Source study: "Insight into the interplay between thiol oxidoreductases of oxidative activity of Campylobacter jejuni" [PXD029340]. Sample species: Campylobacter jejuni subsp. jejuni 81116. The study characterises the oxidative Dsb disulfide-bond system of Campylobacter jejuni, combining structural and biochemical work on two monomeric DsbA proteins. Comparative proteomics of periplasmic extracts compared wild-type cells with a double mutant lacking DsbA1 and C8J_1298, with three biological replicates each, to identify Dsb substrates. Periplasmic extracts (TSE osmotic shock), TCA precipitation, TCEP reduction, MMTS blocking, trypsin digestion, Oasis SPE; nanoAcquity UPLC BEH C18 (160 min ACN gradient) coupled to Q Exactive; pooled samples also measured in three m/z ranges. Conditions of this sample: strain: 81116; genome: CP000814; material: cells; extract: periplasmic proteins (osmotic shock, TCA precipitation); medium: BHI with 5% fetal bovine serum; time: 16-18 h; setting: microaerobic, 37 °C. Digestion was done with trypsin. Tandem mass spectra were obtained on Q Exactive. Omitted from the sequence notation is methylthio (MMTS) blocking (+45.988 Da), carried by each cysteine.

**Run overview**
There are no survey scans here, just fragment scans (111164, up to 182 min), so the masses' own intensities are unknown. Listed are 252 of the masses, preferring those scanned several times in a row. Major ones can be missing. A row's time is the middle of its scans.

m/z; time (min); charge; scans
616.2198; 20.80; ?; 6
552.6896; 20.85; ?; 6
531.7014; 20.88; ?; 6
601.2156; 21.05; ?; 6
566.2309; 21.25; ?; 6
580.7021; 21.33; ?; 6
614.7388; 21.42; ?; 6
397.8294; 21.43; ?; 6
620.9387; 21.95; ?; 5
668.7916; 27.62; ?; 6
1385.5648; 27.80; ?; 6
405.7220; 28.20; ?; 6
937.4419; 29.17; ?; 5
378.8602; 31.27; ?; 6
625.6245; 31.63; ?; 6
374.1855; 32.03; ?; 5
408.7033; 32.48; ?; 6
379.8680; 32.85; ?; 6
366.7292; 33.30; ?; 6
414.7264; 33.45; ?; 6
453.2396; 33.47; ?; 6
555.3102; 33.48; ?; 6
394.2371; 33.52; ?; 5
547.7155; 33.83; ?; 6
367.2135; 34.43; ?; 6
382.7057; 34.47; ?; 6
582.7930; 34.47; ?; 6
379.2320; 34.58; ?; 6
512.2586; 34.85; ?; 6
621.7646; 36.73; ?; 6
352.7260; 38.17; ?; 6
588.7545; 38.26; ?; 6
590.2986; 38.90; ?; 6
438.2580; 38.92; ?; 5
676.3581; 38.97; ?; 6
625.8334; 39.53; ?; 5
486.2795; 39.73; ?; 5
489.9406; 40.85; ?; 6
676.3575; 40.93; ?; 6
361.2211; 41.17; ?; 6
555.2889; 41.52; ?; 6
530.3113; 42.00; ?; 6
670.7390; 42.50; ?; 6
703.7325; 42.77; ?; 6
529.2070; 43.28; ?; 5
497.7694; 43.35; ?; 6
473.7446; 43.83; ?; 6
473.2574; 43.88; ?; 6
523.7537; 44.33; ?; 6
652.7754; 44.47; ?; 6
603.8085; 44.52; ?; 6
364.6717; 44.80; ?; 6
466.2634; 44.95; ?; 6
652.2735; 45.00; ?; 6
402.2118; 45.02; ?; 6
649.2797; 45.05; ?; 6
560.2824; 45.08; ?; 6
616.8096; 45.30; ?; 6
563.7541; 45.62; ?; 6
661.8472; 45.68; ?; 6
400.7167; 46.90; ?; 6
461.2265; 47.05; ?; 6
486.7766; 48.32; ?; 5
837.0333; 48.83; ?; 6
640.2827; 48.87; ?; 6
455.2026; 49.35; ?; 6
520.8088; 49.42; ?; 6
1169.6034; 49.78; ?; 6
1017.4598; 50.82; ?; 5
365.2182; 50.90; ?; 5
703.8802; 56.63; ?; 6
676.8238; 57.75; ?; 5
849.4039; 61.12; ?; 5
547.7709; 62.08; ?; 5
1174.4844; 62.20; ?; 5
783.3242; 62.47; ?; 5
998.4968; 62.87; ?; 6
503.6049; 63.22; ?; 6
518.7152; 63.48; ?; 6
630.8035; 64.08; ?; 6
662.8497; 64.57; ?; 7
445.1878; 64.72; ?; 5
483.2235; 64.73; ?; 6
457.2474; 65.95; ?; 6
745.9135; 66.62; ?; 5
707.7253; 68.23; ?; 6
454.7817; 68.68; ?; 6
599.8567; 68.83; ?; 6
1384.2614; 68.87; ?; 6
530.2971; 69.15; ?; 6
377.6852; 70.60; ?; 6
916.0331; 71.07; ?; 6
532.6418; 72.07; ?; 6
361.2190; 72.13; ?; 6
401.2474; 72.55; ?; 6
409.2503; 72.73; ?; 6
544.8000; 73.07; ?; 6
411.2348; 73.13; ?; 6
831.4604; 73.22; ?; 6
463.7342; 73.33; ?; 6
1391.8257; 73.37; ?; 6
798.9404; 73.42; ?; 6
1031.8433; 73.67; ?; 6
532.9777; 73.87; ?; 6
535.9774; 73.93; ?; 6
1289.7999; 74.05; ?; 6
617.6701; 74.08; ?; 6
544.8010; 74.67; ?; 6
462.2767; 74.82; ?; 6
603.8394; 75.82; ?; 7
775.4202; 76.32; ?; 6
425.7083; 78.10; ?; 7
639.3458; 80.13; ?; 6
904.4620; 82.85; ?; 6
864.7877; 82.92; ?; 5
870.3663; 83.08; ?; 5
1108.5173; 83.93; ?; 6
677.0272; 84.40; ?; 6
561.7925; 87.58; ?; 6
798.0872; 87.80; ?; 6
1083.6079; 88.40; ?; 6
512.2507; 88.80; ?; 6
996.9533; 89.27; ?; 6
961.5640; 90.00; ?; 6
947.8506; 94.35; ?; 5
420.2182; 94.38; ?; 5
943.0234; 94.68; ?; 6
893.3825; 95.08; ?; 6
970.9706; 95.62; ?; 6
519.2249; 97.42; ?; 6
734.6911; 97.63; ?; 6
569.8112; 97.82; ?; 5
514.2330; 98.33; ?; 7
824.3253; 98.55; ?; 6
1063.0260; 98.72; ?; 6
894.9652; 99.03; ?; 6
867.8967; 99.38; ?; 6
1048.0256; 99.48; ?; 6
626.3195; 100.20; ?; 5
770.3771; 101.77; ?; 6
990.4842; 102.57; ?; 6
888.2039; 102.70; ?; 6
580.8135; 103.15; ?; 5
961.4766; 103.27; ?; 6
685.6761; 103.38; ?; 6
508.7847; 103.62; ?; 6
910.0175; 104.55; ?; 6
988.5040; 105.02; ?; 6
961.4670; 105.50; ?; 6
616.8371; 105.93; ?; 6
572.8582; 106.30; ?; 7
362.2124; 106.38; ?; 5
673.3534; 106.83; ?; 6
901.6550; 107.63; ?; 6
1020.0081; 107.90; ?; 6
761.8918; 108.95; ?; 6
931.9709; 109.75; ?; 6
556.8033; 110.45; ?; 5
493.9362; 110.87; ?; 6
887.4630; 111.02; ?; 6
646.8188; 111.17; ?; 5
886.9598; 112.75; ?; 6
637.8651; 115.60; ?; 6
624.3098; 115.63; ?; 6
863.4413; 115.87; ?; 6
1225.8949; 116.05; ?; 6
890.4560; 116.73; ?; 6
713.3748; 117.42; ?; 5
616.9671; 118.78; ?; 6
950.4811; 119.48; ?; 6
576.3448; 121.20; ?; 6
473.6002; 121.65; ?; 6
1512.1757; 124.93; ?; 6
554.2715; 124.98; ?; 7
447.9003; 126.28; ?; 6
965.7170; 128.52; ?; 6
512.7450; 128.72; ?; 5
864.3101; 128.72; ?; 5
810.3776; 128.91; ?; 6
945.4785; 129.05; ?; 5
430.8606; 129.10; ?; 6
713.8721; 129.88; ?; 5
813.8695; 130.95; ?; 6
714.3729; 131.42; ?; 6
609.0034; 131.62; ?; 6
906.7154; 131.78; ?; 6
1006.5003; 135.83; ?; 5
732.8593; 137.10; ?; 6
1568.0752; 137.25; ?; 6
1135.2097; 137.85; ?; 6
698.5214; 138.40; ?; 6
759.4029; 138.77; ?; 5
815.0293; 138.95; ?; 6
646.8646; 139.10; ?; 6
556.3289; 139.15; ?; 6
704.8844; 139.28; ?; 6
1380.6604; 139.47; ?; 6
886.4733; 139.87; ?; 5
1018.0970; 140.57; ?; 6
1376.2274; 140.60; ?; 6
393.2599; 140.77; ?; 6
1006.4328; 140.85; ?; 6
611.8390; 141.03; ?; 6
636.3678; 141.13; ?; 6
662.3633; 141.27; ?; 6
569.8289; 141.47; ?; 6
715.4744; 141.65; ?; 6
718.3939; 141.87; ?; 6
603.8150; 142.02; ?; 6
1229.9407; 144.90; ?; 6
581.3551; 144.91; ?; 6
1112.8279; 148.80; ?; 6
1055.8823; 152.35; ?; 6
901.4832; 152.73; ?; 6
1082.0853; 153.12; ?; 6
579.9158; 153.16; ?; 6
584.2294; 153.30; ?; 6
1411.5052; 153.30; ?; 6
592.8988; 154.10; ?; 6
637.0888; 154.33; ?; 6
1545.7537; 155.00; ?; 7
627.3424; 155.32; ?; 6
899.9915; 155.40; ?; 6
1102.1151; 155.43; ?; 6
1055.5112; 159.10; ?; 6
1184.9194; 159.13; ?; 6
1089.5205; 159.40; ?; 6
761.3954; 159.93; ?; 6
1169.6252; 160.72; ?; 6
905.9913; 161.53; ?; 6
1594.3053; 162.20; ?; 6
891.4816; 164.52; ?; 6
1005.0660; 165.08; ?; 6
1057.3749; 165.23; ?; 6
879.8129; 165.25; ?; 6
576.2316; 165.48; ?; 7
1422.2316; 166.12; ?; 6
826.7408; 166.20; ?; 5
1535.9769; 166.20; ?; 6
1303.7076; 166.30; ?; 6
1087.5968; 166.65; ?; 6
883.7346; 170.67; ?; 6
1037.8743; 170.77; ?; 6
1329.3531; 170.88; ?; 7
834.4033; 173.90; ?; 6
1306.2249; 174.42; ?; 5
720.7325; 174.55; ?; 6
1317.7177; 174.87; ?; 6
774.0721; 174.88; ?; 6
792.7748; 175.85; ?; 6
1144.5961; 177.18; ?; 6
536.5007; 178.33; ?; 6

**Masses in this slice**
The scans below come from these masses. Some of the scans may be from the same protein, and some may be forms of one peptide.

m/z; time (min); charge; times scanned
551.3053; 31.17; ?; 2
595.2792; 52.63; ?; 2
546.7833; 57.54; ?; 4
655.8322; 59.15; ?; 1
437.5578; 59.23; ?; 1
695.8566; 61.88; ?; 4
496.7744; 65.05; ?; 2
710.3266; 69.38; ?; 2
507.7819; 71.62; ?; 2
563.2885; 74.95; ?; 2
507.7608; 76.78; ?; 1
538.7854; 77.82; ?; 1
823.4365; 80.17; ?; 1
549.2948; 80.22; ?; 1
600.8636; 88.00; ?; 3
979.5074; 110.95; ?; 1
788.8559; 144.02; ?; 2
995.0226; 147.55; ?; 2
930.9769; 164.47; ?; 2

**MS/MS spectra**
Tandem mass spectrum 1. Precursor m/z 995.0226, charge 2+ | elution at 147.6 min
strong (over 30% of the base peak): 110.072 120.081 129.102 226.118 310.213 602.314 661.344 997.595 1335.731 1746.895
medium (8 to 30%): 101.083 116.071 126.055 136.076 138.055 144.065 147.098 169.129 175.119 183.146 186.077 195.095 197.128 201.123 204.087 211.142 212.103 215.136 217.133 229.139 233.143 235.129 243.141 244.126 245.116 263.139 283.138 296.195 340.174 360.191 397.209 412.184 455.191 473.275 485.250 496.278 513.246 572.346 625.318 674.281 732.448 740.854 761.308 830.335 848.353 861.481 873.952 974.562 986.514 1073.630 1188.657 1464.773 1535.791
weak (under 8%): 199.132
Putative peptide: KNPNAEFDVLSLPEFLR
Conf.: almost certain
Source protein: UDP-glucose 6-dehydrogenase (F9S17_03380, A0A626TS02)
Marked peaks: y15 1746.895 | y11 1335.731 | F immonium 120.081 | b2-NH3 226.118 | y9 1073.630 | y8 974.562 | y10 1188.657 | y12 1464.773 | y7 861.481 | y13 1535.791 | y1 175.119 | PNA internal 283.138 | y15(2+) 873.952 | parent-NH3(2+) 986.514 | b2 243.141

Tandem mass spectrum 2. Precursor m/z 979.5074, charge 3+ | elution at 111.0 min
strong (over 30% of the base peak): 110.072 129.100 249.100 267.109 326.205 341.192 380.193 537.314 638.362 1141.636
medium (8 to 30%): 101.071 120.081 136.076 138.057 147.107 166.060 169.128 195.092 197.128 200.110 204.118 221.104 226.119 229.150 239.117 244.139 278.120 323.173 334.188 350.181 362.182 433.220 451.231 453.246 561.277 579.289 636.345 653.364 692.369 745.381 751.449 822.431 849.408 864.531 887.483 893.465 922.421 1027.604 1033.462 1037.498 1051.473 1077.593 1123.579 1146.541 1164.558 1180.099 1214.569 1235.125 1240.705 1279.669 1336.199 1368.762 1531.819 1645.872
Putative peptide: EHLAQIDNELKNYQVNYILTPVHGK
Conf.: highly likely
Source protein: a variant or close relative of DsbA family protein (E7N58_07955, A0A1J6PU32)
Marked peaks: b2 267.109 | y5 537.314 | H immonium 110.072 | b2-H2O 249.100 | b3 380.193 | y3 341.192 | y10 1141.636 | y6 638.362 | y11 1240.705 | y7 751.449 | b3-H2O 362.182 | Y immonium 136.076 | y8 864.531 | b5 579.289 | b4 451.231 | y14 1645.872 | b5-H2O 561.277 | y13 1531.819 | b4(2+) 226.119 | b4-H2O 433.220 | PV internal 197.128 | Q immonium 101.071 | PVH internal 334.188 | y12 1368.762 | b6 692.369 | b9-NH3 1033.462 | a2 239.117 | b10-NH3 1146.541 | y15(2+) 887.483

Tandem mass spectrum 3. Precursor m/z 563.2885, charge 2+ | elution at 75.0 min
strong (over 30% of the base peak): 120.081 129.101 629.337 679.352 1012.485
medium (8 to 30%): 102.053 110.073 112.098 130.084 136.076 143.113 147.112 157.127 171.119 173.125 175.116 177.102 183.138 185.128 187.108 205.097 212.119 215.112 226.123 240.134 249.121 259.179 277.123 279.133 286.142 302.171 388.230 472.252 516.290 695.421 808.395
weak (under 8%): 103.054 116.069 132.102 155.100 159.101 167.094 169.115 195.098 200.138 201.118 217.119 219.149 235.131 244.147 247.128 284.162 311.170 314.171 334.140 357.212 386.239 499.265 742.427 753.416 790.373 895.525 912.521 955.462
Putative peptide: LGFEYQGVGR
Conf.: almost certain
Source protein: UDP-glucose 6-dehydrogenase (F9S17_03380, A0A626TS02)
Marked peaks: F immonium 120.081 | y6 679.352 | y9 1012.485 | y7 808.395 | y4 388.230 | Y immonium 136.076 | y1 175.116 | y5 516.290 | y2-NH3 215.112 | y8 955.462 | y5-NH3 499.265 | GFE internal 334.140

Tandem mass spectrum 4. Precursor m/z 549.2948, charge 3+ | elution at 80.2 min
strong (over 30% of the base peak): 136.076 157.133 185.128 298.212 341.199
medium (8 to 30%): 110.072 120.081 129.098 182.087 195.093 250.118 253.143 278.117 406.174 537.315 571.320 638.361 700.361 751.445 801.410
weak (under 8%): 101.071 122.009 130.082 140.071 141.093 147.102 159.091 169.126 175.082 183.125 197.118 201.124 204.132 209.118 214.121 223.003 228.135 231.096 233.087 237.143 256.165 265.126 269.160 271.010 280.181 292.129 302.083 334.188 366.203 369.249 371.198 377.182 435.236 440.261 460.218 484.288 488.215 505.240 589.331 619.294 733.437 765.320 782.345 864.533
Relative to scan 2, this peptide measures about 1290.64 Da lighter. The peaks in common include that scan's y3, y5, y6, y7 and y8.
Putative peptide: NYQVNYILTPVHGK
Conf.: almost certain
Source protein: DsbA family protein (E7N58_07955, A0A1J6PU32)
Marked peaks: Y immonium 136.076 | y3 341.199 | y5 537.315 | H immonium 110.072 | a2 250.118 | y10(2+) 571.320 | y7 751.445 | y6 638.361 | b3 406.174 | b2 278.117 | Q immonium 101.071 | y2 204.132 | b6 782.345 | y8 864.533 | b4 505.240 | b6-NH3 765.320 | y7-H2O 733.437 | PVH internal 334.188 | y5(2+) 269.160 | TPVH internal 435.236 | b4-NH3 488.215 | y4 440.261 | VNY internal 377.182

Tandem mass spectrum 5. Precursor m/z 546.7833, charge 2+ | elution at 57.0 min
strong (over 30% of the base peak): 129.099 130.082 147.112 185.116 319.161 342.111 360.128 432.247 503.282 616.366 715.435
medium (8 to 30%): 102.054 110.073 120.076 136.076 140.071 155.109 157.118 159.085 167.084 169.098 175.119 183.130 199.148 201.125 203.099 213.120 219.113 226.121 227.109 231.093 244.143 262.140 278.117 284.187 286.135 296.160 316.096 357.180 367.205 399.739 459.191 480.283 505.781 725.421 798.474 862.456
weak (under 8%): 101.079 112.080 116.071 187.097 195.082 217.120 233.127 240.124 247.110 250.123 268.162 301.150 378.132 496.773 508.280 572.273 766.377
Putative peptide: ETM[Oxidation]VIALGDK
Conf.: almost certain
Source protein: DsbA family protein (E7N58_07955, A0A1J6PU32)
Marked peaks: y5 503.282 | y6 616.366 | y3 319.161 | y1 147.112 | y7 715.435 | y4 432.247 | y2 262.140 | b4-H2O 459.191 | y8-CH4SO 798.474 | a1 102.054 | b3 378.132 | b5-H2O 572.273 | M[Oxidation]V internal 247.110 | y3-H2O 301.150

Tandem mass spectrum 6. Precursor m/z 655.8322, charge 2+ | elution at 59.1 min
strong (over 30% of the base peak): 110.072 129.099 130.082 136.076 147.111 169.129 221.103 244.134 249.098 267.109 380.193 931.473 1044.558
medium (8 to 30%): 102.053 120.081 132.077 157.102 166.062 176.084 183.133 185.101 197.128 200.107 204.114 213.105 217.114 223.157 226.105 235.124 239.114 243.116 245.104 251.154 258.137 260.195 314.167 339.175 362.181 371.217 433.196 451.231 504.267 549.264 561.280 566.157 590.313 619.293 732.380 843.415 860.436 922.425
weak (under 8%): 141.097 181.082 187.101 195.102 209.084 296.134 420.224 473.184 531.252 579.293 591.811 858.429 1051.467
Putative peptide: EHLAQIDDELK
Conf.: almost certain
Source protein: DsbA family protein (E7N58_07955, A0A1J6PU32)
Marked peaks: b2 267.109 | b2-H2O 249.098 | H immonium 110.072 | b3 380.193 | y1 147.111 | y8 931.473 | y9 1044.558 | b3-H2O 362.181 | y2 260.195 | y5 619.293 | a2 239.114 | y4 504.267 | a1 102.053 | y6 732.380 | y7-NH3 843.415 | y7 860.436 | b8 922.425 | b4 451.231 | b5-H2O 561.280 | b9 1051.467 | b5 579.293

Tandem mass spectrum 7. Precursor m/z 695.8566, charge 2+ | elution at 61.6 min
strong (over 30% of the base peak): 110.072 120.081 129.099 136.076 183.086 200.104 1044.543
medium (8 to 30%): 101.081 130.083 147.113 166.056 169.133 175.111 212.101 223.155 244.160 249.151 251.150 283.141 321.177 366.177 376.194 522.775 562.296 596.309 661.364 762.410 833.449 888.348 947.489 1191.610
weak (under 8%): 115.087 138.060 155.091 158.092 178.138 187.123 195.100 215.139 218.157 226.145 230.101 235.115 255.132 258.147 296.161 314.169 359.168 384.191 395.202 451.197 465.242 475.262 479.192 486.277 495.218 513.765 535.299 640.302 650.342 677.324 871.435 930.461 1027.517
Putative peptide: AQFPNATVSVSNR
Conf.: almost certain
Source protein: DsbA family protein (E7N58_07955, A0A1J6PU32)
Marked peaks: y10 1044.543 | b2 200.104 | F immonium 120.081 | y5 562.296 | y7 762.410 | y9 947.489 | PN internal 212.101 | y10(2+) 522.775 | y8 833.449 | y11 1191.610 | PNA internal 283.141 | y6 661.364 | y11(2+) 596.309 | y3 376.194 | y10-NH3 1027.517 | PNAT internal 384.191 | y10-H2O(2+) 513.765 | y3-NH3 359.168 | y4 475.262 | y9-H2O(2+) 465.242 | y1-NH3 158.092 | y9-NH3 930.461

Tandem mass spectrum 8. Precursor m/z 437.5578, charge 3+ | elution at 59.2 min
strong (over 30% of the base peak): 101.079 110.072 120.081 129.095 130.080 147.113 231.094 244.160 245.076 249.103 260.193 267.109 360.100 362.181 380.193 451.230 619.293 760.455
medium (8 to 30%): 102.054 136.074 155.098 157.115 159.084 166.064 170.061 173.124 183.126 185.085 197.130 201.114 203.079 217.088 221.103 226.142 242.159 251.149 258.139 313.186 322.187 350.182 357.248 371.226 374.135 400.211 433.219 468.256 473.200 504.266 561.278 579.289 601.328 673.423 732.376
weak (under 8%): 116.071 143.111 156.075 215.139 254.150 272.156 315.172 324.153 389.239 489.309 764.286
Same neutral mass as scan 6, in a different charge state and at about the same time. The peaks in common include that scan's b2, b3, b4, b5, y1, y4, y5 and y6.
Putative peptide: EHLAQIDDELK
Conf.: almost certain
Source protein: DsbA family protein (E7N58_07955, A0A1J6PU32)
Marked peaks: b2 267.109 | b3 380.193 | y1 147.113 | H immonium 110.072 | y5 619.293 | b3-H2O 362.181 | b4 451.230 | a1 102.054 | b5 579.289 | y4 504.266 | y3-H2O 371.226 | b4-H2O 433.219 | HLA internal 322.187 | LAQ internal 313.186 | y6 732.376 | b5-H2O 561.278 | y3 389.239

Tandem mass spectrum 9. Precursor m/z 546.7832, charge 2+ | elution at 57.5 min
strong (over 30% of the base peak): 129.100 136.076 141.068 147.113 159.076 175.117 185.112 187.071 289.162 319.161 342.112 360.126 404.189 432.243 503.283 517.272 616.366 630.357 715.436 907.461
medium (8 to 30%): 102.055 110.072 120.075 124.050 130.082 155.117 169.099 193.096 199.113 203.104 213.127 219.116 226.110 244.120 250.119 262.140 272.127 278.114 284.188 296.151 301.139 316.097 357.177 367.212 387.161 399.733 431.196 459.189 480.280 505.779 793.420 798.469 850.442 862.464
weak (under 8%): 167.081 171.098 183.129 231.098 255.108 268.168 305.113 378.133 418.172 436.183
The same precursor as scan 5 and at about the same time. Recurring here: that scan's b3, y1, y2, y3, y4, y5, y6 and y7.
Putative peptide: ETM[Oxidation]VIALGDK
Conf.: almost certain
Source protein: DsbA family protein (E7N58_07955, A0A1J6PU32)
Marked peaks: y5 503.283 | y3 319.161 | y6 616.366 | b3-H2O 360.126 | y4 432.243 | y7 715.436 | y1 147.113 | a1 102.055 | y2 262.140 | b4-H2O 459.189 | y8-CH4SO 798.469 | a2 203.104 | y8 862.464 | ALGD internal 357.177 | b3 378.133 | b2 231.098

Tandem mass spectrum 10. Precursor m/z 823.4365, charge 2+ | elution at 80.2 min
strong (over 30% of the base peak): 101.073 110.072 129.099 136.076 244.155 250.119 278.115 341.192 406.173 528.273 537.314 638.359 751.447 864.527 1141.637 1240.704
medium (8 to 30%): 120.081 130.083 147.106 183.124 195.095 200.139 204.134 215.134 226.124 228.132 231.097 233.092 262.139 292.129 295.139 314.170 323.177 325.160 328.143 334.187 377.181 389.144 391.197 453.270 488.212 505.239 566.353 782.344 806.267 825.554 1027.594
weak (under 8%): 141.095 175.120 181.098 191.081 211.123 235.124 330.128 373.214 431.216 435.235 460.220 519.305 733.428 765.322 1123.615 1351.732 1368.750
The same neutral mass as scan 4, in a different charge state and at about the same time. Recurring here: that scan's b4, b6, y2, y3, y5, y6, y7 and y8.
Putative peptide: NYQVNYILTPVHGK
Conf.: almost certain
Source protein: DsbA family protein (E7N58_07955, A0A1J6PU32)
Marked peaks: y5 537.314 | a2 250.119 | Y immonium 136.076 | b3 406.173 | y3 341.192 | H immonium 110.072 | y10 1141.637 | b2 278.115 | y6 638.359 | y7 751.447 | y8 864.527 | y11 1240.704 | y9 1027.594 | y2 204.134 | YQV internal 391.197 | YQ internal 292.129 | b4 505.239 | PVH internal 334.187 | b3-NH3 389.144 | QV-CO internal 200.139 | QV internal 228.132 | b6 782.344 | b4-NH3 488.212 | VNY internal 377.181 | y10-H2O 1123.615 | y12-NH3 1351.732 | y7-H2O 733.428 | y12 1368.750 | b6-NH3 765.322 | TPVH internal 435.235

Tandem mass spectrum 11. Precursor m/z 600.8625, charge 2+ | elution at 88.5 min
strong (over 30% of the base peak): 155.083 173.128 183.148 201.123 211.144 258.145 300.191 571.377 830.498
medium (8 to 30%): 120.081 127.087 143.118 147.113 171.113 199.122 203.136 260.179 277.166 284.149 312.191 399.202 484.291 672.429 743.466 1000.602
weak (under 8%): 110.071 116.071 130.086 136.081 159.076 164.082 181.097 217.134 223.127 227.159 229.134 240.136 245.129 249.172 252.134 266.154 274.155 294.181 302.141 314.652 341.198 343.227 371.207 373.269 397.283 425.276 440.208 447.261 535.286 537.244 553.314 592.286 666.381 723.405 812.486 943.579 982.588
Putative peptide: SLGLSATPTIIK
Conf.: almost certain
Source protein: DsbA family protein (E7N58_07955, A0A1J6PU32)
Marked peaks: a2 173.128 | b3 258.145 | y8 830.498 | b2 201.123 | y5 571.377 | y10 1000.602 | y6 672.429 | PTI internal 312.191 | y7 743.466 | y1 147.113 | PTI-H2O internal 294.181 | PTII internal 425.276 | y1-NH3 130.086 | b3-H2O 240.136 | y9 943.579 | y8-H2O 812.486 | y10-H2O 982.588

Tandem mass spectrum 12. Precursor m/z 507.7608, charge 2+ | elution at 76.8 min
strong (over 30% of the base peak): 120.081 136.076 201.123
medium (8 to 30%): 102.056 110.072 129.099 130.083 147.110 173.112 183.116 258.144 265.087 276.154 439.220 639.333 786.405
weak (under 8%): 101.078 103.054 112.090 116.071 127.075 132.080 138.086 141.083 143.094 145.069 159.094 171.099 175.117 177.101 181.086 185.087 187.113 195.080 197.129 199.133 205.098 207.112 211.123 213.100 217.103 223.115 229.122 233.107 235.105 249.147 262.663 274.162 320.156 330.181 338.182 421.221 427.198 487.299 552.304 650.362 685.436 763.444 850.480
Putative peptide: EVFSLYEK
Conf.: almost certain
Source protein: DsbA family protein (E7N58_07955, A0A1J6PU32)
Marked peaks: F immonium 120.081 | Y immonium 136.076 | a2 201.123 | y1 147.110 | y5 639.333 | y3 439.220 | a1 102.056 | y2-H2O 258.144 | y2 276.154 | y6 786.405 | y4 552.304 | b2 229.122

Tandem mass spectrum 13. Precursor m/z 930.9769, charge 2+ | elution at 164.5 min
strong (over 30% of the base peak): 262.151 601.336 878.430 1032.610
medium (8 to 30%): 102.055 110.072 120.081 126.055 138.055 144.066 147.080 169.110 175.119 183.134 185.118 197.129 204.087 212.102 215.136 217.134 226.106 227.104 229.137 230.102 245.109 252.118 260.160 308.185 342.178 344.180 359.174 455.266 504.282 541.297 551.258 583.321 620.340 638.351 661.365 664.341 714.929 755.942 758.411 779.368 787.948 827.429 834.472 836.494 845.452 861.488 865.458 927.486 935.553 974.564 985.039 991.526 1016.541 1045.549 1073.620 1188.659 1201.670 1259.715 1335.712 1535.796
Relative to scan 1, the neutral mass is about 128.09 Da lighter. Shared peaks include scan 1's y1, y7, y8, y9, y10, y11 and y13.
Putative peptide: NPNAEFDVLSLPEFLR
Conf.: highly likely
Source protein: UDP-glucose 6-dehydrogenase (F9S17_03380, A0A626TS02)
Marked peaks: F immonium 120.081 | b2 212.102 | y5 661.365 | y7 861.488 | y10 1188.659 | y11 1335.712 | y8 974.564 | E immonium 102.055 | y13 1535.796 | y1 175.119 | y9 1073.620

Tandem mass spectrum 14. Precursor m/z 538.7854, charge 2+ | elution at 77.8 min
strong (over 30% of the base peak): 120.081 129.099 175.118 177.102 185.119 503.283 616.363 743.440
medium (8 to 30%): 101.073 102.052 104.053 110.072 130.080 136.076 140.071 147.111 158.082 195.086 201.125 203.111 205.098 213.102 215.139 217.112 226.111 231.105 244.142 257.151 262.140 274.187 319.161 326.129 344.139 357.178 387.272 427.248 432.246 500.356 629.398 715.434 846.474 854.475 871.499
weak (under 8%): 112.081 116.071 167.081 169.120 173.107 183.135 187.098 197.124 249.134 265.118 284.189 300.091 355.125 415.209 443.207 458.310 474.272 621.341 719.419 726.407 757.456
Against scan 9, the neutral mass is about 16.00 Da lighter. Recurring here: that scan's y1, y2, y3, y4, y5, y6 and y7. Shifted by that mass: scan 9's y8 to 846.474.
Putative peptide: ETMVIALGDK
Conf.: almost certain
Source protein: DsbA family protein (E7N58_07955, A0A1J6PU32)
Marked peaks: y6 616.363 | y5 503.283 | y3 319.161 | y4 432.246 | M immonium 104.053 | y1 147.111 | y7 715.434 | y2 262.140 | y8 846.474

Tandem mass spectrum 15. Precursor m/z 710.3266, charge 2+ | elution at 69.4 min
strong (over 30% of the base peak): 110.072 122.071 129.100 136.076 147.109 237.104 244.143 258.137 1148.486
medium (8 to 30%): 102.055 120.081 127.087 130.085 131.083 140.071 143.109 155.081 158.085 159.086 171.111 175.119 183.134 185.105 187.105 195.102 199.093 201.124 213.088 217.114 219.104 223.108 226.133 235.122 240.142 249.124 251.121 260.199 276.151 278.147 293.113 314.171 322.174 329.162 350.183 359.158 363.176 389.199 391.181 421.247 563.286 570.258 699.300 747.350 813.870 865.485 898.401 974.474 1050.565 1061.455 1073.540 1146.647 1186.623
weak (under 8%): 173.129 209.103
Putative peptide: TGISYAQEYEMK
Conf.: highly likely
Source protein: DsbA family protein (E7N58_07955, A0A1J6PU32)
Marked peaks: Y immonium 136.076 | y9 1148.486 | y1-NH3 130.085 | y7 898.401 | E immonium 102.055 | y4 570.258 | y8 1061.455 | a2 131.083 | y5 699.300

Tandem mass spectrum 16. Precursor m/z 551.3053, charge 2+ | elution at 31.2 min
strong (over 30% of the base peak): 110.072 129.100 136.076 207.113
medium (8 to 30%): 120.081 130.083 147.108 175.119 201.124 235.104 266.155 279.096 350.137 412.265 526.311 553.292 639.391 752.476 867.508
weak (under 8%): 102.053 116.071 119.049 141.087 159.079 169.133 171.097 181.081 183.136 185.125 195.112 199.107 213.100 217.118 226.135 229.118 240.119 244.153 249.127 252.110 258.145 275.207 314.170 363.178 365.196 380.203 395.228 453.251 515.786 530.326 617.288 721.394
Putative peptide: AYDLLNHKK
Conf.: almost certain
Source protein: UDP-glucose 6-dehydrogenase (F9S17_03380, A0A626TS02)
Marked peaks: Y immonium 136.076 | a2 207.113 | H immonium 110.072 | y7 867.508 | b3 350.137 | b2 235.104 | DL-CO internal 201.124 | y5 639.391 | y6 752.476 | YD internal 279.096 | y4 526.311 | y3 412.265 | y8(2+) 515.786 | NH internal 252.110 | y2 275.207 | DL internal 229.118 | NHK internal 380.203

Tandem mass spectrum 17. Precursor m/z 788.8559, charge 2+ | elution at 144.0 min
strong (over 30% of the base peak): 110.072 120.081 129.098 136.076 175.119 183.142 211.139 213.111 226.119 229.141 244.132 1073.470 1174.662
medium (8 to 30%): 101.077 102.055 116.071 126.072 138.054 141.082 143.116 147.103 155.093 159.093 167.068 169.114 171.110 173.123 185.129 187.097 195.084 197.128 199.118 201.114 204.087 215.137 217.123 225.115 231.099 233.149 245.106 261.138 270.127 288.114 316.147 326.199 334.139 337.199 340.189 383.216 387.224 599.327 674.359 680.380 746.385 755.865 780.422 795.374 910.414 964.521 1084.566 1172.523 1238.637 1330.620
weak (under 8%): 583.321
Putative peptide: EGFAVYDFFNPDR
Conf.: almost certain
Source protein: UDP-glucose 6-dehydrogenase (F9S17_03380, A0A626TS02)
Marked peaks: F immonium 120.081 | Y immonium 136.076 | y8 1073.470 | y1 175.119 | y6 795.374 | y7 910.414 | a1 102.055 | y9 1172.523 | b3 334.139

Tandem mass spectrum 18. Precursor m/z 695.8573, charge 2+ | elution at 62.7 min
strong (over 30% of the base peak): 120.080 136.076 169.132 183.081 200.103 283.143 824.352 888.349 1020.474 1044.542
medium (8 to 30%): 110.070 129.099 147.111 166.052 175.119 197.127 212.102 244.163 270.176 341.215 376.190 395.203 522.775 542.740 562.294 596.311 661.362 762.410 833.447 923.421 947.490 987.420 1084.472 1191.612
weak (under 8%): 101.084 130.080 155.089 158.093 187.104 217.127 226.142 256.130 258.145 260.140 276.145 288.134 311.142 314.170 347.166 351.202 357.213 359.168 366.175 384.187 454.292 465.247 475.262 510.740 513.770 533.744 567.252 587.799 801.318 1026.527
Same precursor as scan 7. The peaks in common include that scan's y6, y7, y8, y9, y10, y10(2+), y11 and y11(2+).
Putative peptide: AQFPNATVSVSNR
Conf.: almost certain
Source protein: DsbA family protein (E7N58_07955, A0A1J6PU32)
Marked peaks: y10 1044.542 | b2 200.103 | F immonium 120.080 | y5 562.294 | y9 947.490 | y7 762.410 | y11 1191.612 | y8 833.447 | y10(2+) 522.775 | y6 661.362 | PN internal 212.102 | y11(2+) 596.311 | y1 175.119 | y3 376.190 | y10-H2O 1026.527 | PNAT internal 384.187 | y10-H2O(2+) 513.770 | y3-NH3 359.168 | y11-NH3(2+) 587.799 | y1-NH3 158.093 | y4 475.262 | y9-H2O(2+) 465.247

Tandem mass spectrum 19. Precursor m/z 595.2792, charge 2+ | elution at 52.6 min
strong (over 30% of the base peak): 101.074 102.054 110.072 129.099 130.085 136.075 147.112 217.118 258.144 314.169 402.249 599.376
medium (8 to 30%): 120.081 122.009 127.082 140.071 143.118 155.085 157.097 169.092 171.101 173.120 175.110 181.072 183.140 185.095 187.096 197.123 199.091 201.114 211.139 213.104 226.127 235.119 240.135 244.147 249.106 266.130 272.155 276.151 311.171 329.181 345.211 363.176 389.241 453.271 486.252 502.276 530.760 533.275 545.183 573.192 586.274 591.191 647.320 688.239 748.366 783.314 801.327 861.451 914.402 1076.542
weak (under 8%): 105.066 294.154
Putative peptide: none found

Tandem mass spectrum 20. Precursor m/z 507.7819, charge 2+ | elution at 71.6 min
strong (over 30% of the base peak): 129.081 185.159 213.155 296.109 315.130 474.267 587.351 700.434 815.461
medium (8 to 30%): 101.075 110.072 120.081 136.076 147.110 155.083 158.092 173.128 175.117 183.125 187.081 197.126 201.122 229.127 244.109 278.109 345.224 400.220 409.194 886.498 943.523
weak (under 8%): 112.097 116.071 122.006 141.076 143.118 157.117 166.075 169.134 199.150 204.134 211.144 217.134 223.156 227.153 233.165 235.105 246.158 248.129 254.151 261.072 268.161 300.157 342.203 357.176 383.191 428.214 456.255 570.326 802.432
Putative peptide: AGADILEVAR
Conf.: almost certain
Source protein: a variant or close relative of UDP-glucose 6-dehydrogenase (F9S17_03380, A0A626TS02)
Marked peaks: y5 587.351 | y7 815.461 | y4 474.267 | y6 700.434 | b4 315.130 | y1 175.117 | y3 345.224 | y2-NH3 229.127 | y9 943.523 | y8 886.498 | a5 400.220 | y1-NH3 158.092 | y2 246.158 | DIL internal 342.203 | ADI internal 300.157 | b5 428.214 | GADI internal 357.176 | y4-H2O 456.255 | y5-NH3 570.326

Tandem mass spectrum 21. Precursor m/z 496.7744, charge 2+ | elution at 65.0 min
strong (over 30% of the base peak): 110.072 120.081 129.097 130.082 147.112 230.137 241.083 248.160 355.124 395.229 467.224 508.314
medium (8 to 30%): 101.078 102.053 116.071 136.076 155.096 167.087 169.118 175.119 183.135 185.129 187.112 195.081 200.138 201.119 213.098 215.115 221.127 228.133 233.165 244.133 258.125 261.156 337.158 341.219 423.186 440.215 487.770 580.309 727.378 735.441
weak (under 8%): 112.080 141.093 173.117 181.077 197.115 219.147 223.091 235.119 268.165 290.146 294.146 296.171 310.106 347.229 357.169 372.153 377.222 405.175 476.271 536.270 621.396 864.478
Putative peptide: QENILFTK
Conf.: almost certain
Source protein: DsbA family protein (E7N58_07955, A0A1J6PU32)
Marked peaks: y2 248.160 | y1 147.112 | F immonium 120.081 | y3 395.229 | b3-NH3 355.124 | b2-NH3 241.083 | y4 508.314 | b4-H2O 467.224 | b5-H2O 580.309 | NI-CO internal 200.138 | parent-H2O(2+) 487.770 | NI internal 228.133 | NIL internal 341.219 | y6 735.441 | b6-H2O 727.378 | y3-H2O 377.222 | y5 621.396 | b3 372.153 | y7 864.478

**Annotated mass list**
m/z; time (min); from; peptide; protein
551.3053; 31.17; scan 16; AYDLLNHKK; UDP-glucose 6-dehydrogenase (A0A626TS02)
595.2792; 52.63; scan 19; no label; -
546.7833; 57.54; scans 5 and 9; ETM[Oxidation]VIALGDK; DsbA family protein (A0A1J6PU32)
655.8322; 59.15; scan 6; EHLAQIDDELK; DsbA family protein (A0A1J6PU32)
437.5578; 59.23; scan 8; EHLAQIDDELK; DsbA family protein (A0A1J6PU32)
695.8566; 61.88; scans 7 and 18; AQFPNATVSVSNR; DsbA family protein (A0A1J6PU32)
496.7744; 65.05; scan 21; QENILFTK; DsbA family protein (A0A1J6PU32)
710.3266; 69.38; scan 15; TGISYAQEYEMK; DsbA family protein (A0A1J6PU32)
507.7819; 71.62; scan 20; AGADILEVAR; a variant or close relative of UDP-glucose 6-dehydrogenase (A0A626TS02)
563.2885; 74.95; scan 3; LGFEYQGVGR; UDP-glucose 6-dehydrogenase (A0A626TS02)
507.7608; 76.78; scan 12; EVFSLYEK; DsbA family protein (A0A1J6PU32)
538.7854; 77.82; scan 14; ETMVIALGDK; DsbA family protein (A0A1J6PU32)
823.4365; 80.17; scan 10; NYQVNYILTPVHGK; DsbA family protein (A0A1J6PU32)
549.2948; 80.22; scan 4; NYQVNYILTPVHGK; DsbA family protein (A0A1J6PU32)
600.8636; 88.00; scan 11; SLGLSATPTIIK; DsbA family protein (A0A1J6PU32)
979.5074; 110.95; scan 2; EHLAQIDNELKNYQVNYILTPVHGK; a variant or close relative of DsbA family protein (A0A1J6PU32)
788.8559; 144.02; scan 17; EGFAVYDFFNPDR; UDP-glucose 6-dehydrogenase (A0A626TS02)
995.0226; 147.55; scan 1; KNPNAEFDVLSLPEFLR; UDP-glucose 6-dehydrogenase (A0A626TS02)
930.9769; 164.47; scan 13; NPNAEFDVLSLPEFLR; UDP-glucose 6-dehydrogenase (A0A626TS02)

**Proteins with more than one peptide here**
- Scans 1, 3, 13, 16, 17 and 20: 6 peptides of UDP-glucose 6-dehydrogenase (F9S17_03380, A0A626TS02) or of its close relatives.
- Scans 2, 4, 5, 6, 7, 8, 9, 10, 11, 12, 14, 15, 18 and 21: 9 peptides of DsbA family protein (E7N58_07955, A0A1J6PU32) or of its close relatives.